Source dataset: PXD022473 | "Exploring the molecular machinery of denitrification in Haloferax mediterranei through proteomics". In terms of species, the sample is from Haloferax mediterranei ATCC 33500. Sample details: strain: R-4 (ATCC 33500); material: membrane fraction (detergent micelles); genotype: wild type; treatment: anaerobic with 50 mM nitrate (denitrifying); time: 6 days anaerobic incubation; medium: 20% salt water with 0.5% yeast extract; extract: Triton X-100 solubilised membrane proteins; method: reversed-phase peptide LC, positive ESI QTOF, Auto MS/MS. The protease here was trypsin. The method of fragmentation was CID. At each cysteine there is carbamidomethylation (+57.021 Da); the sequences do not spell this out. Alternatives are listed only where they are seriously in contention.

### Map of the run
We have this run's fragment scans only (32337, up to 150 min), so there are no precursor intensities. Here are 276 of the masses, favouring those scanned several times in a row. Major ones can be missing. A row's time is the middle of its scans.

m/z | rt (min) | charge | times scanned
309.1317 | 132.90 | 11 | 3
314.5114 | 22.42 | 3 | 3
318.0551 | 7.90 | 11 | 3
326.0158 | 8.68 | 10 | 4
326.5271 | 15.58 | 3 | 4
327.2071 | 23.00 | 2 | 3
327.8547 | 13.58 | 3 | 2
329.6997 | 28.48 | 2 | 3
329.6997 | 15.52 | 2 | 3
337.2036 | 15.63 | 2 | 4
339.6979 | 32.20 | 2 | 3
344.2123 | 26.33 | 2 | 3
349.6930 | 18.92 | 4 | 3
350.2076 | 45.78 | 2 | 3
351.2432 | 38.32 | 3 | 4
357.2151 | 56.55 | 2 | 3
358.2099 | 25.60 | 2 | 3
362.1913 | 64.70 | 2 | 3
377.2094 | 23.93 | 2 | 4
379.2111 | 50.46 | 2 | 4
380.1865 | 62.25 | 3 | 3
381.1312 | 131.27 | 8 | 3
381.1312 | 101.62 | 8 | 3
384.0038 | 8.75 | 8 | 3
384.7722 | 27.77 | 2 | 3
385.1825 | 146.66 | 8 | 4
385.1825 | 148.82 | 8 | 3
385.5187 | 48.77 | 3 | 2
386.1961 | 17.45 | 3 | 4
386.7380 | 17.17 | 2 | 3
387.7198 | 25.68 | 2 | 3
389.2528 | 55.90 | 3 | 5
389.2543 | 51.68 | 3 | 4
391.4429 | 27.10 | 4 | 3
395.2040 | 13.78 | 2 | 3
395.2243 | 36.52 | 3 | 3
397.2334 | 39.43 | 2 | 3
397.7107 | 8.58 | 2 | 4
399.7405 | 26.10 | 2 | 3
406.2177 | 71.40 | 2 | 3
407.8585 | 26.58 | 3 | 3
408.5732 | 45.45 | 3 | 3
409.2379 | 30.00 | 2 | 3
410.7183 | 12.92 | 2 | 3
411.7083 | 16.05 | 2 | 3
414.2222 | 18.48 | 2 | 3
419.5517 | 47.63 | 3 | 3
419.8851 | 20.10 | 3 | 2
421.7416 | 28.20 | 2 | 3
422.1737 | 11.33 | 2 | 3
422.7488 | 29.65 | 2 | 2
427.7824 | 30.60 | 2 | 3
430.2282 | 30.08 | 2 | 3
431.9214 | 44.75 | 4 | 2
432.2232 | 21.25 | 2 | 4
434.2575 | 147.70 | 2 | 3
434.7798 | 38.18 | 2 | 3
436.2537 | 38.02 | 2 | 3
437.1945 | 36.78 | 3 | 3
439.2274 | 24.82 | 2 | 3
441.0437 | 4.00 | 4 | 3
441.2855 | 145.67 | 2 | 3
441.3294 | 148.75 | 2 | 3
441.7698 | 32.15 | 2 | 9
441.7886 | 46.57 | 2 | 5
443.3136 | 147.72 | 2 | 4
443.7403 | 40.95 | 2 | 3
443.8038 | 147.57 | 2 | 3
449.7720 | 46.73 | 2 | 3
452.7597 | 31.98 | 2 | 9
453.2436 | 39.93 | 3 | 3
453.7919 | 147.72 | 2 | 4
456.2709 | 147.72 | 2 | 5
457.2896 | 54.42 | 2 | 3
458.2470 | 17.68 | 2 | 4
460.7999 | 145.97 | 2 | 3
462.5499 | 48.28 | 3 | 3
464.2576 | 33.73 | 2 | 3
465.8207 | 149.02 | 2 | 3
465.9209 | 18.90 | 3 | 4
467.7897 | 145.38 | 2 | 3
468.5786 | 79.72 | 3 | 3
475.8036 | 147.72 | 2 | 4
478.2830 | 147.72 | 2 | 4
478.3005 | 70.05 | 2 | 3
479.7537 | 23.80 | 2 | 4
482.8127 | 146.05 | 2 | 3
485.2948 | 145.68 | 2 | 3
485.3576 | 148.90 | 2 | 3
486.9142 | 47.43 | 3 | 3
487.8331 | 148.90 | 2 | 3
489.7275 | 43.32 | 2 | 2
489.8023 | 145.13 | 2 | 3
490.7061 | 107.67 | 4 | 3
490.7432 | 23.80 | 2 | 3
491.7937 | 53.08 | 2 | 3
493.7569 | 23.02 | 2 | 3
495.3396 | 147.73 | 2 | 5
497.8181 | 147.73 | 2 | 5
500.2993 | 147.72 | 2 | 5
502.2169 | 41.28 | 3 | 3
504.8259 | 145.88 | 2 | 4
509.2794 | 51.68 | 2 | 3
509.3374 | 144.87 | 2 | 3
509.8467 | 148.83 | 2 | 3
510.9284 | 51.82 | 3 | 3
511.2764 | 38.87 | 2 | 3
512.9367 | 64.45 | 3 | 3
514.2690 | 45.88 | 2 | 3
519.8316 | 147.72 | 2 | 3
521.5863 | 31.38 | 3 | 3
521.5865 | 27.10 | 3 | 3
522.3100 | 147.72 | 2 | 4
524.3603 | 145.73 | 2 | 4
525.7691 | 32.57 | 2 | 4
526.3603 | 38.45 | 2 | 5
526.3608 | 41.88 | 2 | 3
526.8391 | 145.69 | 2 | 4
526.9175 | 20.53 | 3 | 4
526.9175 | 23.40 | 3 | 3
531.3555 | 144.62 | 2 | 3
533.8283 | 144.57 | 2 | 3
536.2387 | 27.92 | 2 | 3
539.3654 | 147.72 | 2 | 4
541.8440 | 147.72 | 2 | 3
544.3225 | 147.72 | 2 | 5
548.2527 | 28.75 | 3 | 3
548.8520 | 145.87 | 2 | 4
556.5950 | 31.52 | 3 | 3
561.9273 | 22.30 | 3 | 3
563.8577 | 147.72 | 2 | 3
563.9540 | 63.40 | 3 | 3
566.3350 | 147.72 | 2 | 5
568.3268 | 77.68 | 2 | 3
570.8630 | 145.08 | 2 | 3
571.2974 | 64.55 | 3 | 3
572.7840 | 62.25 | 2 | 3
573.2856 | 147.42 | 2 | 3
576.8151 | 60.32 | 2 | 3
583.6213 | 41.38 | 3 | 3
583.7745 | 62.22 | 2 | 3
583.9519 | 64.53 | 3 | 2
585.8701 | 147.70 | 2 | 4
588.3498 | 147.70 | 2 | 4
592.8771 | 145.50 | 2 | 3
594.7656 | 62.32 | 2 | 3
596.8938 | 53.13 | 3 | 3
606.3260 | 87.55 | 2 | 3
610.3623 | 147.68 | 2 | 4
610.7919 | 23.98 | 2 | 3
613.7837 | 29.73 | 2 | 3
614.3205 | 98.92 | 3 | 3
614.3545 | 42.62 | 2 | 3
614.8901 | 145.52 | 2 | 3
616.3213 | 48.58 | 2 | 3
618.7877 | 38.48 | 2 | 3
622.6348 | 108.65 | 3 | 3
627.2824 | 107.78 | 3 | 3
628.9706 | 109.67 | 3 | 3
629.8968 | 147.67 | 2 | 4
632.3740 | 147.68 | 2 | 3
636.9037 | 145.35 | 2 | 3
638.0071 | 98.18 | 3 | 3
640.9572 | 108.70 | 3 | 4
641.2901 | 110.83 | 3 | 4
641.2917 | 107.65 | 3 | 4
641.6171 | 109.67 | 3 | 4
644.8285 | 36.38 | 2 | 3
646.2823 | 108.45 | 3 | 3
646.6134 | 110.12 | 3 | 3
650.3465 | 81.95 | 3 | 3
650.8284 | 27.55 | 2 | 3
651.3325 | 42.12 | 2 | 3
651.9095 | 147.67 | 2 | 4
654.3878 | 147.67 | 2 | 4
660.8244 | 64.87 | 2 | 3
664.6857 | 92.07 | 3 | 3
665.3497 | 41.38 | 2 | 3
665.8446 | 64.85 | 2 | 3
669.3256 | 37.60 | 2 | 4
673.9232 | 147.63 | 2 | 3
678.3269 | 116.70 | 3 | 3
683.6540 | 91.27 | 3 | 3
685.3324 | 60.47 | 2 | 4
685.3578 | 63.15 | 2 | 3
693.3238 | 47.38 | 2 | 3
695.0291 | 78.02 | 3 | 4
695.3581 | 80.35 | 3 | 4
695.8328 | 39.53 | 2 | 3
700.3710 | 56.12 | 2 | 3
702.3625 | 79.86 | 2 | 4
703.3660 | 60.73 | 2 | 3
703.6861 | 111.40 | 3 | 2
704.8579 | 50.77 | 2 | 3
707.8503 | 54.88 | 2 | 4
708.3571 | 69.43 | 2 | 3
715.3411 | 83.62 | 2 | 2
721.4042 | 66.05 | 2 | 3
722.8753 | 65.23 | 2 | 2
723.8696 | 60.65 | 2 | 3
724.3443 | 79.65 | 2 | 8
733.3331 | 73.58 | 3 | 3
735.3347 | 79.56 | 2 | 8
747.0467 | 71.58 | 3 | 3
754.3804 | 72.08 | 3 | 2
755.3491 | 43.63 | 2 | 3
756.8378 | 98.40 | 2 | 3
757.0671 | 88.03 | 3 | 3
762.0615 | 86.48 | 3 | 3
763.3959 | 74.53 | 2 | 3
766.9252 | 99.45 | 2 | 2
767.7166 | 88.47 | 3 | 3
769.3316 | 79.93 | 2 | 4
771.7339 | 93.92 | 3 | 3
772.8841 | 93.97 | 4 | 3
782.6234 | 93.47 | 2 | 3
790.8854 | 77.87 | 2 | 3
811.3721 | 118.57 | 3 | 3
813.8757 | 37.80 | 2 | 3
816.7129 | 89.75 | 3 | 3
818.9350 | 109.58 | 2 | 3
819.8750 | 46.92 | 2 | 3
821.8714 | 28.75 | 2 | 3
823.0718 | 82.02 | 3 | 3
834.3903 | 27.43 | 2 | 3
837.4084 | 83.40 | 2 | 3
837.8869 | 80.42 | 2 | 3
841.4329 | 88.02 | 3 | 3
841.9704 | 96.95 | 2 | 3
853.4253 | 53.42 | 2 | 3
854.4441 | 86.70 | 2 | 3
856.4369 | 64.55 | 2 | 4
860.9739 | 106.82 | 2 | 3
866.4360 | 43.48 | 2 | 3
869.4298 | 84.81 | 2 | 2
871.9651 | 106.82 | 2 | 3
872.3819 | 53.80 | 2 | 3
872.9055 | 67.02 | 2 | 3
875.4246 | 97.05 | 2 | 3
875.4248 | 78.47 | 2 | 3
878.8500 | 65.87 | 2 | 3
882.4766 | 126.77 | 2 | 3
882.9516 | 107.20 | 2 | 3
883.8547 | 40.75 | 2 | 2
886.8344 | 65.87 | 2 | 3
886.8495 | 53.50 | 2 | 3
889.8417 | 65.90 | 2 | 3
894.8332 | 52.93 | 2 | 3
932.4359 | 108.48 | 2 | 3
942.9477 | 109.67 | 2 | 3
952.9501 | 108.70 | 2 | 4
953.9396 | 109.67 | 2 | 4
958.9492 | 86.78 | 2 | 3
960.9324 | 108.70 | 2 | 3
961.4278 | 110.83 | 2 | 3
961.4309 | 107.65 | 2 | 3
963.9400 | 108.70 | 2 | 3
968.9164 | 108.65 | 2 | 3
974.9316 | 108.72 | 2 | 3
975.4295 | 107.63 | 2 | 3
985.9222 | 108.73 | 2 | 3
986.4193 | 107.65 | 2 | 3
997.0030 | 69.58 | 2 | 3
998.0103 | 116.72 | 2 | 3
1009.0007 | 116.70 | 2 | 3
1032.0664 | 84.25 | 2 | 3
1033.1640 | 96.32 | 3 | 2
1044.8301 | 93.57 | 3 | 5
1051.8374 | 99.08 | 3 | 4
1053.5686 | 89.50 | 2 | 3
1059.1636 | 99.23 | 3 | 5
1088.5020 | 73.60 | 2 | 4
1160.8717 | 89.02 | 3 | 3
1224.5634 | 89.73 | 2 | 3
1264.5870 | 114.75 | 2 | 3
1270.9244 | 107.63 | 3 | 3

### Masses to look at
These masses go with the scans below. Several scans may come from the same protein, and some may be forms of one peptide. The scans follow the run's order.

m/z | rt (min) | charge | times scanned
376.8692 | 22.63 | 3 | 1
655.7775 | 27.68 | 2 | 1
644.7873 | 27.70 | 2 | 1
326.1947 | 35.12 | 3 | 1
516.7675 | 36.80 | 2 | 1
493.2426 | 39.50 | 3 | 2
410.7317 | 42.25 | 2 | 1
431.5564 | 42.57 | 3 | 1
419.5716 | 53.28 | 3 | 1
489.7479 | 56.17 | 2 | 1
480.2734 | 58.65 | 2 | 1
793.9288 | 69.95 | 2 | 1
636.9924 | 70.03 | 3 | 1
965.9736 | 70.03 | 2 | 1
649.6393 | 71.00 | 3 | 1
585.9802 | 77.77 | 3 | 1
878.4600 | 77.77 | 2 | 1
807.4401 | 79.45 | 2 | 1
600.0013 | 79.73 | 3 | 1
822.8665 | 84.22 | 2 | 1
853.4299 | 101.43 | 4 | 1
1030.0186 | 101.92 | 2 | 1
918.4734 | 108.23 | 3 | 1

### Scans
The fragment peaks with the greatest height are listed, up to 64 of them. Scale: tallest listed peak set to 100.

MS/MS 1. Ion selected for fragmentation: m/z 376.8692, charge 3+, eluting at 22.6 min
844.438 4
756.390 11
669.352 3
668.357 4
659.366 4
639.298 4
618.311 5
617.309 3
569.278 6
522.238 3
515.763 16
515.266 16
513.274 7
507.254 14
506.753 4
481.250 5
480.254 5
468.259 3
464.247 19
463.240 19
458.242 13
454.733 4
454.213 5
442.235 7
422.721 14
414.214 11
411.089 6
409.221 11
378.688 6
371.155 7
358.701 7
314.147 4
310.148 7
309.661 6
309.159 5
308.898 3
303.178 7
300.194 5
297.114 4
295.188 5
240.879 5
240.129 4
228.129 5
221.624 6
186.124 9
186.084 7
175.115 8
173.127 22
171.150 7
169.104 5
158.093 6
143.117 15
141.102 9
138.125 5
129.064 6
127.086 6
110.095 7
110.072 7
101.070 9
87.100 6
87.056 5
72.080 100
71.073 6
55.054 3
Rank 1: VNAGAVHAYAR
Probability: 0.99
Source protein: 3-dehydroquinate synthase (aroB', I3R2M0)
Explained peaks: 72.080 (imm(V)); 515.763 (y10 2+ isotope); 515.266 (y10 2+); 422.721 (y8 2+); 458.242 (y9 2+); 409.221 (y3); 414.214 (y8-NH3 2+); 186.124 (a2); 175.115 (y1); 110.072 (imm(H)); 358.701 (y6 2+); 158.093 (y1-NH3); 309.159 (y5 2+); 480.254 (y4); 87.056 (imm(N)); 314.147 (NAGA internal); 506.753 (y10-NH3 2+); 844.438 (y8); 617.309 (y5)

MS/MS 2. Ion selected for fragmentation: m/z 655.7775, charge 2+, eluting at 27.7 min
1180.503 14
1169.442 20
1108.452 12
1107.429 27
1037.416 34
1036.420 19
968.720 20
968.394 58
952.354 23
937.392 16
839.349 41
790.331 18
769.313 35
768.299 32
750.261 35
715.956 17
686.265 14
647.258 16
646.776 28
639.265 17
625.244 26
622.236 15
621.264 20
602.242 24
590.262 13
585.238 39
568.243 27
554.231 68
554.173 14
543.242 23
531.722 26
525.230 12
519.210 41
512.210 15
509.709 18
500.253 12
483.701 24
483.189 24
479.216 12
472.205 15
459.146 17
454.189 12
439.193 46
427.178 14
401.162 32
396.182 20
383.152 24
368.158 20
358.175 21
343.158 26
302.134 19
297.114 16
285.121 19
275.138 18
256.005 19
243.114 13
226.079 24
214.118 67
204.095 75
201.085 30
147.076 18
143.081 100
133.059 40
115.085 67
Rank 1: none found

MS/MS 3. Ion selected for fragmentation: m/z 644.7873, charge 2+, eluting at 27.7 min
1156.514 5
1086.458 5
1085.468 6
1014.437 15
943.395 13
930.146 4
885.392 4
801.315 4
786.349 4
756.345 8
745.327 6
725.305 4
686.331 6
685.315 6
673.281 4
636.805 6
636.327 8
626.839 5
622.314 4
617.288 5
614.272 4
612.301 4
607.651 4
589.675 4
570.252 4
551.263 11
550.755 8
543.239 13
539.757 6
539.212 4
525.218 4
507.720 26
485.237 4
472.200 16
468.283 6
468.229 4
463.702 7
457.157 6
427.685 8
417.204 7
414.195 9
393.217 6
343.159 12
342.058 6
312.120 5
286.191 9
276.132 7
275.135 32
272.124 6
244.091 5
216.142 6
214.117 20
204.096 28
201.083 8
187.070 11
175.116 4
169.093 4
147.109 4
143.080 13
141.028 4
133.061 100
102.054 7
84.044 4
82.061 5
Rank 1: AAAEEAEAEAAAAN
Probability: 0.99
Source protein: A-type ATP synthase subunit D (atpD, I3R1D4)
Explained peaks: 133.061 (y1); 275.135 (y3); 204.096 (y2); 214.117 (b3); 472.200 (b5); 1014.437 (b11); 543.239 (b6); 143.080 (b2); 943.395 (b10); 343.159 (b4); 187.070 (y2-NH3); 102.054 (imm(E)); 417.204 (y5); 272.124 (AAE internal); 1085.468 (b12); 617.288 (y7); 1156.514 (b13); 84.044 (imm(E-H2O)); 525.218 (b6-H2O); 725.305 (b8-H2O)

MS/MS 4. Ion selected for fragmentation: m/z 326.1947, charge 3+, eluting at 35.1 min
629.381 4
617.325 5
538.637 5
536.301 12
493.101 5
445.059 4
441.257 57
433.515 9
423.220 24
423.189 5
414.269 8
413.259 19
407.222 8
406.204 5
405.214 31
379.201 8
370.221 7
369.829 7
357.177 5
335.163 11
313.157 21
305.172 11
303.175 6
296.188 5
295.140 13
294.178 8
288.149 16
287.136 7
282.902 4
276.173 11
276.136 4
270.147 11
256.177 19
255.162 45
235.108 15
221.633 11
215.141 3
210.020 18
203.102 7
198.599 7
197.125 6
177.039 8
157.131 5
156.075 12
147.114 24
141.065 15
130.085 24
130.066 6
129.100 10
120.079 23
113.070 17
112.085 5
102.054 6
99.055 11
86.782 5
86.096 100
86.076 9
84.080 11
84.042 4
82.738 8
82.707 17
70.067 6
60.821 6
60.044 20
Rank 1: RVNALEFK
Probability: 0.90
Source protein: A-type ATP synthase subunit D (atpD, I3R1D4)
Explained peaks: 86.096 (imm(L/I)); 441.257 (b4); 405.214 (y3-H2O); 423.220 (y3); 147.114 (y1); 130.085 (y1-NH3); 120.079 (b2-NH3 2+); 256.177 (b2); 413.259 (a4); 536.301 (y4); 84.080 (imm(K-NH3)); 276.173 (y2-H2O); 294.178 (y2); 407.222 (b7-NH3 2+); 370.221 (b3); 102.054 (imm(E)); 406.204 (y3-NH3)

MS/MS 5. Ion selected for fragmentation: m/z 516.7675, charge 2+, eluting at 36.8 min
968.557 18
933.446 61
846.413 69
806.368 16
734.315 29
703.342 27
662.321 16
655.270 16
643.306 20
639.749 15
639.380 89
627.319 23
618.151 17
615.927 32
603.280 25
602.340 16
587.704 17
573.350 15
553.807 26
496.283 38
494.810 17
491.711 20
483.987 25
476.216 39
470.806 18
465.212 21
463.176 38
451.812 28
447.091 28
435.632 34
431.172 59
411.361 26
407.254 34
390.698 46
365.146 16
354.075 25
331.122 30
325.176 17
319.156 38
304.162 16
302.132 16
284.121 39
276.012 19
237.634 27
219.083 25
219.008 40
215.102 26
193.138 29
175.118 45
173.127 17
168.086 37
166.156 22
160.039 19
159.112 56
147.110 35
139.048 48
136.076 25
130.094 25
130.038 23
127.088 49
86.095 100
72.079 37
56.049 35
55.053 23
Rank 1: VSDELGIGDK
Probability: 0.90
Source protein: tRNA-splicing ligase RtcB (rtcB, I3R841)
Explained peaks: 86.095 (imm(L/I)); 846.413 (y8); 933.446 (y9); 431.172 (b4); 159.112 (a2); 284.121 (b3-H2O); 319.156 (y3); 72.079 (imm(V)); 147.110 (y1); 302.132 (b3); 602.340 (y6)

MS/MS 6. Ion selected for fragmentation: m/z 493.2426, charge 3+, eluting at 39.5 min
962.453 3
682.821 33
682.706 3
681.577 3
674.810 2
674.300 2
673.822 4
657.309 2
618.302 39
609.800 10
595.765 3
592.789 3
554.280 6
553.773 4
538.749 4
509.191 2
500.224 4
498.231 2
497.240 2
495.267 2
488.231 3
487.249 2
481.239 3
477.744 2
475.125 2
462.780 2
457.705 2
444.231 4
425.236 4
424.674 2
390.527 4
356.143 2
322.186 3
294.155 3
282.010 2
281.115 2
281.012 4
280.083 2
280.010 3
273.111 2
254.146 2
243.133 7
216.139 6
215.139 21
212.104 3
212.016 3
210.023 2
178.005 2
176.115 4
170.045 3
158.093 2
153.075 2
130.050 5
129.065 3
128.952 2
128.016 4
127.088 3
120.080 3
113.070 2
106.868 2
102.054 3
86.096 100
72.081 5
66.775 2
Rank 1: LEEQEREEIFR
Probability: 0.90
Source protein: A-type ATP synthase subunit D (atpD, I3R1D4)
Explained peaks: 86.096 (imm(L/I)); 618.302 (y9 2+); 682.821 (y10 2+); 215.139 (a2); 243.133 (b2); 673.822 (y10-H2O 2+); 322.186 (y2); 481.239 (y7-NH3 2+); 120.080 (imm(F)); 102.054 (imm(E)); 158.093 (y1-NH3)

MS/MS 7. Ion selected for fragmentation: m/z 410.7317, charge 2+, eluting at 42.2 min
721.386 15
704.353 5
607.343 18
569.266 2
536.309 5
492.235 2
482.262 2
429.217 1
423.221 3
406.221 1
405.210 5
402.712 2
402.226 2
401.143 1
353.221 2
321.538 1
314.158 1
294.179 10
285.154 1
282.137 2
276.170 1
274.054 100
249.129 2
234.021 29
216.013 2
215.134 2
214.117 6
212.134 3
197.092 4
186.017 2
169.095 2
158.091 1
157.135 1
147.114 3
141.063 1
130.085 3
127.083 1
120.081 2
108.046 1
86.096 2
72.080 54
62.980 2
Compared with scan 4, this peptide measures about 156.11 Da lighter. The peaks in common include that scan's y1, y2, y3 and y4.
Rank 1: VNALEFK
Probability: 0.99
Source protein: A-type ATP synthase subunit D (atpD, I3R1D4)
Explained peaks: 72.080 (imm(V)); 607.343 (y5); 721.386 (y6); 294.179 (y2); 214.117 (b2); 704.353 (y6-NH3); 536.309 (y4); 405.210 (y3-H2O); 197.092 (b2-NH3); 423.221 (y3); 147.114 (y1); 130.085 (y1-NH3); 120.081 (imm(F)); 86.096 (imm(L/I)); 276.170 (y2-H2O); 285.154 (b3)

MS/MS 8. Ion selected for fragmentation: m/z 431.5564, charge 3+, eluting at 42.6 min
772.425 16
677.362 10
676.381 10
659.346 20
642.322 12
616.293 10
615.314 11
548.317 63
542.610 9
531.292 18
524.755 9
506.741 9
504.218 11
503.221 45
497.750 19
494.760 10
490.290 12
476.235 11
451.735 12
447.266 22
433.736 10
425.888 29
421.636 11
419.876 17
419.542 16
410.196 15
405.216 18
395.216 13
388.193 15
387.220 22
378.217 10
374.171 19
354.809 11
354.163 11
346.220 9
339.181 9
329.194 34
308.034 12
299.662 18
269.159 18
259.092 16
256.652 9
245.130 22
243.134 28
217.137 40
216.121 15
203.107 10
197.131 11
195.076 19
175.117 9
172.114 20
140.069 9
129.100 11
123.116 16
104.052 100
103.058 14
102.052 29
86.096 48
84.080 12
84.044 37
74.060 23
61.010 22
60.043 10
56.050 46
Rank 1: MLEEIETTK[Carbamyl]R
Probability: 0.90
Source protein: A-type ATP synthase subunit D (atpD, I3R1D4)
Explained peaks: 104.052 (imm(M)); 548.317 (y4); 86.096 (imm(L/I)); 503.221 (b4); 217.137 (a2); 84.044 (imm(E-H2O)); 329.194 (y2-NH3); 425.888 (prec-NH3 3+); 243.134 (LE internal); 74.060 (imm(T)); 245.130 (b2); 447.266 (y3); 659.346 (y5-H2O); 374.171 (b3); 531.292 (y4-NH3); 259.092 (EE internal); 772.425 (y6-H2O); 451.735 (y7-NH3 2+); 677.362 (y5); 616.293 (b5); 346.220 (y2); 339.181 (y5 2+); 175.117 (y1)

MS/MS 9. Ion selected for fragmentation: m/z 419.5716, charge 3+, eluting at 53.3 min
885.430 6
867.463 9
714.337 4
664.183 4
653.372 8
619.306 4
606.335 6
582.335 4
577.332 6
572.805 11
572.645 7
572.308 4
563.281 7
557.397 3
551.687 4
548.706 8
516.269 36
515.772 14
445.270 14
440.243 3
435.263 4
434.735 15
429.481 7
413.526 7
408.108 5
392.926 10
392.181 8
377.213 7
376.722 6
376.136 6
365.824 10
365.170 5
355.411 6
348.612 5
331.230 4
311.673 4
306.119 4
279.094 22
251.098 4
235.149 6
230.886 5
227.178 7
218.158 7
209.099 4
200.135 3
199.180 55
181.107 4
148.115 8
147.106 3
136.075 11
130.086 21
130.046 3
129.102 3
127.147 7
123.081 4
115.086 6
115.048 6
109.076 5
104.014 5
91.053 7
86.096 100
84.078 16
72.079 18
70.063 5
Rank 1: LLYDVAHNIAK
Probability: 0.99
Source protein: tRNA-splicing ligase RtcB (rtcB, I3R841)
Explained peaks: 86.096 (imm(L/I)); 199.180 (a2); 279.094 (YD internal); 130.086 (y1-NH3); 72.079 (imm(V)); 445.270 (y4); 515.772 (y9 2+); 136.075 (imm(Y)); 867.463 (y8); 653.372 (y6); 392.181 (LYD internal); 227.178 (b2); 376.722 (y7 2+); 331.230 (y3); 572.308 (y10 2+); 582.335 (y5); 129.102 (y1-H2O)

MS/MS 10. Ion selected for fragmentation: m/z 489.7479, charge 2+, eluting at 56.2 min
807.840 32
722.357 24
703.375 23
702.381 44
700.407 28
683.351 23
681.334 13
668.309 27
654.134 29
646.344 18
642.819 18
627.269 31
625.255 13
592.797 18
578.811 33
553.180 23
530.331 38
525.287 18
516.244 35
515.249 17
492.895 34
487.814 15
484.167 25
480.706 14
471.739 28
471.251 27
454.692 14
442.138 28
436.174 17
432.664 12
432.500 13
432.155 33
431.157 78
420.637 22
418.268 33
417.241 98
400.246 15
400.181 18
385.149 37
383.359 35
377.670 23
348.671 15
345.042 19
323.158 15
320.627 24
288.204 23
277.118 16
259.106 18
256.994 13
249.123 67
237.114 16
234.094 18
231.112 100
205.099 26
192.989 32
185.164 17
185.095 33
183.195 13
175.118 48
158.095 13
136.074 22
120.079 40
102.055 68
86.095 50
Rank 1: EFGDIELR
Probability: 0.99
Source protein: tRNA-splicing ligase RtcB (rtcB, I3R841)
Explained peaks: 417.241 (y3); 431.157 (b4-H2O); 102.055 (a1); 249.123 (a2); 86.095 (imm(L/I)); 175.118 (y1); 702.381 (y6); 120.079 (imm(F)); 530.331 (y4); 288.204 (y2); 259.106 (b2-H2O); 277.118 (b2); 158.095 (y1-NH3)

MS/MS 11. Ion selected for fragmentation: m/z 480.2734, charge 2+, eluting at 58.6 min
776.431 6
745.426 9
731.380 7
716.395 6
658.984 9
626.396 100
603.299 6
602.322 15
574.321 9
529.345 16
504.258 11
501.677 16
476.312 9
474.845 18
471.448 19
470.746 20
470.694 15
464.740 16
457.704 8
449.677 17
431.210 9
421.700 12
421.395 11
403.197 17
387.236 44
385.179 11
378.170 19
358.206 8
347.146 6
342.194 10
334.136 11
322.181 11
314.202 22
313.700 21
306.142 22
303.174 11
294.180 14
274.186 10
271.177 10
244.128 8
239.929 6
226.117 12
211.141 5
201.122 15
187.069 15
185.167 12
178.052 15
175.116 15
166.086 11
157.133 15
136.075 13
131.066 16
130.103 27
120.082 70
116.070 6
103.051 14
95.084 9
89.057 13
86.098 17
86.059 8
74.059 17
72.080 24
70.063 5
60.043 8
Rank 1: ADFPILQR
Probability: 0.90
Source protein: cysteine desulfurase (nifS, I3R0V2)
Explained peaks: 626.396 (y5); 120.082 (imm(F)); 387.236 (y6 2+); 306.142 (a3); 313.700 (y5 2+); 86.098 (imm(L/I)); 529.345 (y4); 187.069 (b2); 175.116 (y1); 334.136 (b3); 303.174 (y2); 358.206 (FPI internal); 70.063 (imm(P))

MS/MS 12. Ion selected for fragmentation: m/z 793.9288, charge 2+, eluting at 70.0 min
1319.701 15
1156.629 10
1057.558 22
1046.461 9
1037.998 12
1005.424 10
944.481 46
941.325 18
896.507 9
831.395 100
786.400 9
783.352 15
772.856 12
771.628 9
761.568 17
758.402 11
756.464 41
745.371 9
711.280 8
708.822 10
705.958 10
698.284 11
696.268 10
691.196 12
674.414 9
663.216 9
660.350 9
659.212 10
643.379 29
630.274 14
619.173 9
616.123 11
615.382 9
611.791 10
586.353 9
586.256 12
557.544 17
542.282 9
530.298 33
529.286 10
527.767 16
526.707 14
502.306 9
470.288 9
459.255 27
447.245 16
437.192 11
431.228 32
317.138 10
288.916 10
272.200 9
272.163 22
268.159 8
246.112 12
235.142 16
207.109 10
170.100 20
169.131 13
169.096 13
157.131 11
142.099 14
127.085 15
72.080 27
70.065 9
Rank 1: APVYVLLPTGESANR
Probability: 0.99
Source protein: DNA-binding protein (HFX_0278, I3R1A7)
Explained peaks: 831.395 (y8); 944.481 (y9); 756.464 (b7); 530.298 (b5); 431.228 (b4); 643.379 (b6); 72.080 (imm(V)); 1057.558 (y10); 1319.701 (y12); 169.096 (b2); 758.402 (y14 2+); 529.286 (y10 2+); 1156.629 (y11); 70.065 (imm(P)); 660.350 (y12 2+); 615.382 (a6)

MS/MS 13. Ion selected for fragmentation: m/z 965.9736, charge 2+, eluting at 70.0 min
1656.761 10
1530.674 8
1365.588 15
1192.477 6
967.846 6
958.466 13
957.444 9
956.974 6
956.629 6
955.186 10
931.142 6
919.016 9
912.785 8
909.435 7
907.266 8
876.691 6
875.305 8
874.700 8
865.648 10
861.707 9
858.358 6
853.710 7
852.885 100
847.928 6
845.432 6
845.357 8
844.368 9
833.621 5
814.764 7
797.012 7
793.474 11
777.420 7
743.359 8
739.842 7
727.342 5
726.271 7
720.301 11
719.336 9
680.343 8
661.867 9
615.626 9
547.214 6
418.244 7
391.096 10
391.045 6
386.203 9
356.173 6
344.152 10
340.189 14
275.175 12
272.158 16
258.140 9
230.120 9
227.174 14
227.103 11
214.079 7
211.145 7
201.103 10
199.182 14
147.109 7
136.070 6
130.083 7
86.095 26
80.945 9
Rank 1: LLPELYENQEYIEQK plus a sodium ion in place of a proton (+21.982 Da), site not determined
Probability: 0.40
Other candidates: none of these (0.60)
Source protein: A-type ATP synthase subunit D (atpD, I3R1D4), if the peptide is right
Explained peaks: 852.885 (y13 2+); 86.095 (imm(L/I)); 1365.588 (y10); 199.182 (a2); 227.174 (b2); 275.175 (y2); 1656.761 (b13); 386.203 (y3-H2O); 844.368 (y13-NH3 2+); 957.444 (prec-NH3 2+); 739.842 (y11 2+); 909.435 (y14 2+); 956.974 (prec-H2O 2+)

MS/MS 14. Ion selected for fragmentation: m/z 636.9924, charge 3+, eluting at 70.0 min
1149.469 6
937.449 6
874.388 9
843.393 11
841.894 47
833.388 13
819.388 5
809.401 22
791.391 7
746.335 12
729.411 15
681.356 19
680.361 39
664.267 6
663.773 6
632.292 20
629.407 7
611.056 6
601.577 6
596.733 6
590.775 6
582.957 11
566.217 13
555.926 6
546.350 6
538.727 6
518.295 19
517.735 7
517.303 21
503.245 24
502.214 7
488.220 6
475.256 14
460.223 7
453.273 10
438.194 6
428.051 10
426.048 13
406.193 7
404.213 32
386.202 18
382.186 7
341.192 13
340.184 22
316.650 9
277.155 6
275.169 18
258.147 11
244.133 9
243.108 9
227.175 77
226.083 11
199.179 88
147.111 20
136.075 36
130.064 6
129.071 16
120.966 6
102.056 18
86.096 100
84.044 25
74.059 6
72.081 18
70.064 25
Rank 1: LLPELYENQEYIEQK
Probability: 0.99
Source protein: A-type ATP synthase subunit D (atpD, I3R1D4)
Explained peaks: 86.096 (imm(L/I)); 199.179 (a2); 227.175 (b2); 841.894 (y13 2+); 680.361 (y5); 136.075 (imm(Y)); 404.213 (y3); 70.064 (imm(P)); 84.044 (imm(E-H2O)); 503.245 (PELY internal); 809.401 (y6); 340.184 (LPE internal); 517.303 (y4); 632.292 (PELYE internal); 147.111 (y1); 275.169 (y2); 102.056 (imm(E)); 386.202 (y3-H2O); 729.411 (b6); 833.388 (y13-NH3 2+); 746.335 (PELYEN internal); 258.147 (y2-NH3); 453.273 (b4); 243.108 (NQ internal); 791.391 (y6-H2O); 406.193 (ELY internal); 517.735 (y8-NH3 2+); 460.223 (y7-H2O 2+); 590.775 (y9 2+); 277.155 (LY internal); 937.449 (y7); 74.059 (y1 2+)

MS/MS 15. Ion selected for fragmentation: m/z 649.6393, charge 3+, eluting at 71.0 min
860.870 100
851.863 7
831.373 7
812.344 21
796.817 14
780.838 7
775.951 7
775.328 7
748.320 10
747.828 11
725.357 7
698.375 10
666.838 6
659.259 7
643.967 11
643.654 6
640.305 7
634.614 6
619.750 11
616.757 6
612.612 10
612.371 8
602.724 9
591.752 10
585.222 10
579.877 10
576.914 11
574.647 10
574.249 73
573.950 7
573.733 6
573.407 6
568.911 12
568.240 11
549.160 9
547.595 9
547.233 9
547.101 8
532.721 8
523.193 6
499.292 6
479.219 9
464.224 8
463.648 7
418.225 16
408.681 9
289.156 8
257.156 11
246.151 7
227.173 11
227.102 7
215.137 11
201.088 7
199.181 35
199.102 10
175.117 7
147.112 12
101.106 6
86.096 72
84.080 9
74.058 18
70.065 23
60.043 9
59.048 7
Rank 1: no peptide assigned

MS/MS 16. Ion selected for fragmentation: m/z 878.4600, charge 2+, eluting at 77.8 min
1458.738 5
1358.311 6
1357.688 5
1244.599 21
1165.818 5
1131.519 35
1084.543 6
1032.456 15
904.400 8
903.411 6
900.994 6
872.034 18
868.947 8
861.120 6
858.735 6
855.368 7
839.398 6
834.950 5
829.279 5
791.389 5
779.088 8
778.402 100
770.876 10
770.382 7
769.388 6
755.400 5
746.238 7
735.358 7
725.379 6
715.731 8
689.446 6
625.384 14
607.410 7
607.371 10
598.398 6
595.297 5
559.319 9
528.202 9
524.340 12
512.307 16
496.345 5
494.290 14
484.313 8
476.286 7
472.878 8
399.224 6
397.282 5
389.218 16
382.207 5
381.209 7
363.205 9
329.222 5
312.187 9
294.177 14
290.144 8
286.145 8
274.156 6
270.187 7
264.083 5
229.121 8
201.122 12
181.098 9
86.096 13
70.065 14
Rank 1: SLPTLIVENDDGIVDR
Probability: 0.99
Source protein: Thioredoxin (trxA_1, I3R1M9)
Explained peaks: 778.402 (y14 2+); 1131.519 (y10); 1244.599 (y11); 512.307 (b5); 389.218 (y3); 1032.456 (y9); 625.384 (b6); 70.065 (imm(P)); 494.290 (b5-H2O); 86.096 (imm(L/I)); 524.340 (PTLIV internal); 201.122 (b2); 607.371 (b6-H2O); 559.319 (y5); 290.144 (y2); 484.313 (a5); 270.187 (a3); 381.209 (b4-H2O); 903.411 (y8); 399.224 (b4); 769.388 (y14-H2O 2+); 1357.688 (y12); 1458.738 (y13); 834.950 (y15 2+)

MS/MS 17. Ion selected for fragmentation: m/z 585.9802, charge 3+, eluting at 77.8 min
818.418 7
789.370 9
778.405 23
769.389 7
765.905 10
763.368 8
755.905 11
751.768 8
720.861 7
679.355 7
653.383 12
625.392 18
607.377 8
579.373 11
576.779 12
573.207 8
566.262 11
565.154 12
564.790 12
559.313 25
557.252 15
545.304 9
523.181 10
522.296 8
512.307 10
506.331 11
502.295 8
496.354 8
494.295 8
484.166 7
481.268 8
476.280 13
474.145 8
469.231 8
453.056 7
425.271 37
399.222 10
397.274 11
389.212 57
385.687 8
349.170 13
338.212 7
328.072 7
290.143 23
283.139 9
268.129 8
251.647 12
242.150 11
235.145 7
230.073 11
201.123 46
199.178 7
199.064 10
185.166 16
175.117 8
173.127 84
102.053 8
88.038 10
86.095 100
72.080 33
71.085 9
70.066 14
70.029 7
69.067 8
The same neutral mass as scan 16, at another charge and at about the same time. Shared peaks include that scan's b2, b4, b5, b6, y2, y3, y5 and y14 2+.
Rank 1: SLPTLIVENDDGIVDR
Probability: 0.90
Source protein: Thioredoxin (trxA_1, I3R1M9)
Explained peaks: 86.095 (imm(L/I)); 173.127 (a2); 389.212 (y3); 201.123 (b2); 425.271 (LPTL internal); 72.080 (imm(V)); 559.313 (y5); 290.143 (y2); 778.405 (y14 2+); 625.392 (b6); 557.252 (y10-H2O 2+); 70.066 (imm(P)); 653.383 (PTLIVE internal); 251.647 (y4 2+); 566.262 (y10 2+); 88.038 (imm(D)); 399.222 (b4); 512.307 (b5); 789.370 (y7); 102.053 (imm(E)); 175.117 (y1); 502.295 (y4); 607.377 (b6-H2O); 474.145 (ENDD internal); 494.295 (b5-H2O); 679.355 (y12 2+); 769.389 (y14-H2O 2+); 720.861 (y13-H2O 2+)

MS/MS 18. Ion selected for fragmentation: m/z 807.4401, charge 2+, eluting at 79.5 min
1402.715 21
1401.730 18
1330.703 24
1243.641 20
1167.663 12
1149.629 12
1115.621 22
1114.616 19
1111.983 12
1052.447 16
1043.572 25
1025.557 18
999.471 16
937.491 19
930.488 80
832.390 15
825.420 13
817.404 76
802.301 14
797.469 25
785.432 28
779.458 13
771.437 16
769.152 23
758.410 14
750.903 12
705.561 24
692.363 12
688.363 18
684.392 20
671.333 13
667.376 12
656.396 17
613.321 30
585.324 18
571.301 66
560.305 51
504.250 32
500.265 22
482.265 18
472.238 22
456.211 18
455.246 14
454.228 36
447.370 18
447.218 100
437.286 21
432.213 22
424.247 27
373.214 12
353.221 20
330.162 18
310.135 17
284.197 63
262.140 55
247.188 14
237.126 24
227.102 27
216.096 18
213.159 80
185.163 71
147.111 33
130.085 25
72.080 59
Rank 1: VLASEALLEQIGQDK
Probability: 0.99
Source protein: tRNA-splicing ligase RtcB (rtcB, I3R841)
Explained peaks: 447.218 (y4); 213.159 (b2); 930.488 (y8); 817.404 (y7); 185.163 (a2); 571.301 (b6); 284.197 (b3); 72.080 (imm(V)); 262.140 (y2); 560.305 (y5); 147.111 (y1); 613.321 (y11-H2O 2+); 130.085 (y1-NH3); 797.469 (b8); 1043.572 (y9); 1330.703 (y12); 500.265 (b5); 1115.621 (y10 isotope); 1243.641 (y11); 353.221 (b4-H2O); 684.392 (b7); 1114.616 (y10); 1401.730 (y13); 688.363 (y6); 1025.557 (y9-H2O); 482.265 (b5-H2O); 656.396 (a7); 671.333 (y6-NH3); 779.458 (b8-H2O); 692.363 (y13-H2O 2+); 1167.663 (b11)

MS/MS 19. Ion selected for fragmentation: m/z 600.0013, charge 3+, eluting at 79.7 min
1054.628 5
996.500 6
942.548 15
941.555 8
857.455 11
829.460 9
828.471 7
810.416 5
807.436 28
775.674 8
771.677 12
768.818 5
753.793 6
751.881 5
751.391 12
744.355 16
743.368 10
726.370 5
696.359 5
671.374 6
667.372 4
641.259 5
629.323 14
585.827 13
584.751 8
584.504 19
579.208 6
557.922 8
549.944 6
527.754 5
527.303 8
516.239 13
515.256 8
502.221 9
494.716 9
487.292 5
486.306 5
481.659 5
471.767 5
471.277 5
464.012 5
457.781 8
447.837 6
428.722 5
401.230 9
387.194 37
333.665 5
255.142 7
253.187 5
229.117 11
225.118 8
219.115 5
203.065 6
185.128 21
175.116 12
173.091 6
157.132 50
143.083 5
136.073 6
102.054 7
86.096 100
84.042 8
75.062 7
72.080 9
Rank 1: no reliable match

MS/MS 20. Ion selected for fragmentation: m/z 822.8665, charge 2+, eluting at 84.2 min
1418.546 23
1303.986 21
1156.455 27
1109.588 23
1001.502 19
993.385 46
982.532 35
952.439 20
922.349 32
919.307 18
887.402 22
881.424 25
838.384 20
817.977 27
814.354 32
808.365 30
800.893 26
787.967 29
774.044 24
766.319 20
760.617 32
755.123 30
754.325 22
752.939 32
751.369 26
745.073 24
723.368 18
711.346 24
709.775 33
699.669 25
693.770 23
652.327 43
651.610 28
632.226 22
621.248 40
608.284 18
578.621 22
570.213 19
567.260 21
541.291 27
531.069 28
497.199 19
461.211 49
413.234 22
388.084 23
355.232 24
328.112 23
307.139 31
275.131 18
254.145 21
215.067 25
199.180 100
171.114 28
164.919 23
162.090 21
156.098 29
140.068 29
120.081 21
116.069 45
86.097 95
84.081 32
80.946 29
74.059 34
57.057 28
Rank 1: LLDFYADWCGPCK
Probability: 0.99
Source protein: Thioredoxin (trxA_1, I3R1M9)
Explained peaks: 199.180 (a2); 86.097 (imm(L/I)); 461.211 (y4); 993.385 (y8); 652.327 (b5); 621.248 (y5); 709.775 (y11 2+); 84.081 (imm(K-NH3)); 922.349 (y7); 814.354 (prec-NH3 2+); 307.139 (y2); 1156.455 (y9); 1418.546 (y11); 120.081 (imm(F)); 838.384 (b7); 766.319 (y12 2+); 570.213 (y9-NH3 2+); 497.199 (y8 2+); 723.368 (b6)

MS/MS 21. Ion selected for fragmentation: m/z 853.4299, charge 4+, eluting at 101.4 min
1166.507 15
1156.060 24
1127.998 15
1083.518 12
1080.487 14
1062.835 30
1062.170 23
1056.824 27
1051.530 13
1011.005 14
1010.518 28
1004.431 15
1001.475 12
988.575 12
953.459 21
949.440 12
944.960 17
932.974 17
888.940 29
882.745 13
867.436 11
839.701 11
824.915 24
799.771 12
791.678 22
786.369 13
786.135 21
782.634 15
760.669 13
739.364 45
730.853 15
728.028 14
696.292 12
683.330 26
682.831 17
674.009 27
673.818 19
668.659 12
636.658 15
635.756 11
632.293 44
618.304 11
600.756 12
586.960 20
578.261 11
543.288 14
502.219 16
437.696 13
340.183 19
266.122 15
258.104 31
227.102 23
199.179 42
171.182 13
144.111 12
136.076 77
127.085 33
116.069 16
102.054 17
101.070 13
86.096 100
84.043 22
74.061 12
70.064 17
Rank 1: LLPELYENQEYIEQK[Carbamyl]LEEQEREEIFR
Probability: 0.40
Other candidates: none of these (0.60)
Source protein: A-type ATP synthase subunit D (atpD, I3R1D4), if the peptide is right
Explained peaks: 86.096 (imm(L/I)); 136.076 (imm(Y)); 739.364 (y11 2+); 632.293 (PELYE internal); 199.179 (a2); 888.940 (y13 2+); 1156.060 (y17 2+); 824.915 (y12 2+); 1062.170 (y24 3+); 84.043 (imm(E-H2O)); 953.459 (y14 2+); 340.183 (LPE internal); 673.818 (y10-H2O 2+); 102.054 (imm(E)); 70.064 (imm(P)); 944.960 (y14-NH3 2+); 730.853 (y11-NH3 2+); 728.028 (y16 3+); 101.070 (imm(Q)); 618.304 (y9 2+)

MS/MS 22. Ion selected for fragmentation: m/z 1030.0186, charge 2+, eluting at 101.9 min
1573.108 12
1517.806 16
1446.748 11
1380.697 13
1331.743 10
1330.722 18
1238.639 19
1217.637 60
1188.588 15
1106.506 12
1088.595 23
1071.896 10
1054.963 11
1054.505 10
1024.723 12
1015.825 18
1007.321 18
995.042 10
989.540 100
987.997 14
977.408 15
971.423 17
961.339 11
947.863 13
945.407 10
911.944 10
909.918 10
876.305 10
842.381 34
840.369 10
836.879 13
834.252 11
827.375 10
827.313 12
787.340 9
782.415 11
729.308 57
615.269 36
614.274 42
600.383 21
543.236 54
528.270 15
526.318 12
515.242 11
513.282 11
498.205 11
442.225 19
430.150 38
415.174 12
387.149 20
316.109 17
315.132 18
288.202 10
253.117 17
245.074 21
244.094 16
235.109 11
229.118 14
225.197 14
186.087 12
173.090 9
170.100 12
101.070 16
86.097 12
Rank 1: unidentified

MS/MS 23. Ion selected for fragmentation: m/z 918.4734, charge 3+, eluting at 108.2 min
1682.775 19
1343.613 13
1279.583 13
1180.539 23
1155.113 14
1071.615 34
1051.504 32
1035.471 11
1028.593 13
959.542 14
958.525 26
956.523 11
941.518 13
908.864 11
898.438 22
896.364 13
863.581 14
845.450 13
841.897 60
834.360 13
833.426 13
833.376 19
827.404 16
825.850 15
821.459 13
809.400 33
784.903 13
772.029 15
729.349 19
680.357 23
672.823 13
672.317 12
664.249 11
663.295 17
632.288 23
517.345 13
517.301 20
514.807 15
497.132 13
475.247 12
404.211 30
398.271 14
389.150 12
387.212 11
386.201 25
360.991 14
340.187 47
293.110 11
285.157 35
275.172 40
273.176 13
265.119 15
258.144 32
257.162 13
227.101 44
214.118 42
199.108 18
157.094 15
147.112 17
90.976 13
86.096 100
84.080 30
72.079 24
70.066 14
Compared with scan 14, this peptide measures about 844.44 Da heavier. The peaks in common include scan 14's y1, y2, y3, y4, y5, y6 and y13 2+. Moved by the same mass: scan 14's b2 to 1071.615 (b9 here).
Rank 1: VNALEFK[Carbamyl]LLPELYENQEYIEQK
Probability: 0.90
Source protein: A-type ATP synthase subunit D (atpD, I3R1D4)
Explained peaks: 86.096 (imm(L/I)); 841.897 (y13 2+); 340.187 (LPE internal); 227.101 (PE internal); 214.118 (b2); 275.172 (y2); 285.157 (b3); 1071.615 (b9); 809.400 (y6); 1051.504 (y8); 258.144 (y2-NH3); 404.211 (y3); 84.080 (imm(K-NH3)); 958.525 (b8); 386.201 (y3-H2O); 72.079 (imm(V)); 680.357 (y5); 632.288 (PELYE internal); 1180.539 (y9); 898.438 (y14 2+); 517.301 (y4); 1682.775 (y13); 833.376 (y13-NH3 2+); 199.108 (PE-CO internal); 147.112 (y1); 663.295 (y10-H2O 2+); 265.119 (YE-CO internal); 70.066 (imm(P)); 845.450 (b7); 941.518 (b8-NH3); 1343.613 (y10); 672.823 (y10 2+ isotope); 257.162 (a3); 672.317 (y10 2+); 293.110 (YE internal)

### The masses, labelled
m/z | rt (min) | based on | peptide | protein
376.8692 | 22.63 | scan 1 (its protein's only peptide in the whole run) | VNAGAVHAYAR | aroB' (rests on one peptide)
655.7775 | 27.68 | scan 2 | unknown | -
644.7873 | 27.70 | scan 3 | AAAEEAEAEAAAAN | atpD
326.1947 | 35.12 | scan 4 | RVNALEFK | atpD
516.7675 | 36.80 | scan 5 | VSDELGIGDK | rtcB
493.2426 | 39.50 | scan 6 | LEEQEREEIFR | atpD
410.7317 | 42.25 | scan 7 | VNALEFK | atpD
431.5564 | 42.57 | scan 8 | MLEEIETTK[Carbamyl]R | atpD
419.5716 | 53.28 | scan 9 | LLYDVAHNIAK | rtcB
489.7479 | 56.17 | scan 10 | EFGDIELR | rtcB
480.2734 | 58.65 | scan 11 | ADFPILQR | nifS
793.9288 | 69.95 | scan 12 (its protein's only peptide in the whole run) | APVYVLLPTGESANR | DNA-binding protein (I3R1A7) (rests on one peptide)
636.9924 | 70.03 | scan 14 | LLPELYENQEYIEQK | atpD
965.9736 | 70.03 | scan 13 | LLPELYENQEYIEQK + a sodium ion in place of a proton (+21.982 Da) (site open) (only a guess) | atpD, if the peptide is right
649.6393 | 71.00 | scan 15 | unknown | -
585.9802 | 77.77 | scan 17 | SLPTLIVENDDGIVDR | Thioredoxin (I3R1M9)
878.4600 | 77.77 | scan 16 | SLPTLIVENDDGIVDR | Thioredoxin (I3R1M9)
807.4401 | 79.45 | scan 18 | VLASEALLEQIGQDK | rtcB
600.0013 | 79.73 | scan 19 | unknown | -
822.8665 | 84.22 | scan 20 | LLDFYADWCGPCK | Thioredoxin (I3R1M9)
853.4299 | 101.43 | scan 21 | LLPELYENQEYIEQK[Carbamyl]LEEQEREEIFR (only a guess) | atpD, if the peptide is right
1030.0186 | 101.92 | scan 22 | unknown | -
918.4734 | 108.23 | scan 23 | VNALEFK[Carbamyl]LLPELYENQEYIEQK | atpD

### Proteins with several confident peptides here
- Scans 3, 4, 6, 7, 8, 14 and 23: 7 peptides of A-type ATP synthase subunit D (atpD, I3R1D4). These scans cover residues 155-198 and 215-228 of its 228 residues. Scans 13 and 21 may belong here too.
- Scans 5, 9, 10 and 18: 4 peptides of tRNA-splicing ligase RtcB (rtcB, I3R841). These scans cover residues 5-12, 33-47, 327-337 and 465-474 of its 486 residues.
- Scans 16, 17 and 20: 2 peptides of Thioredoxin (trxA_1, I3R1M9). These scans cover residues 5-17 and 54-69 of its 88 residues.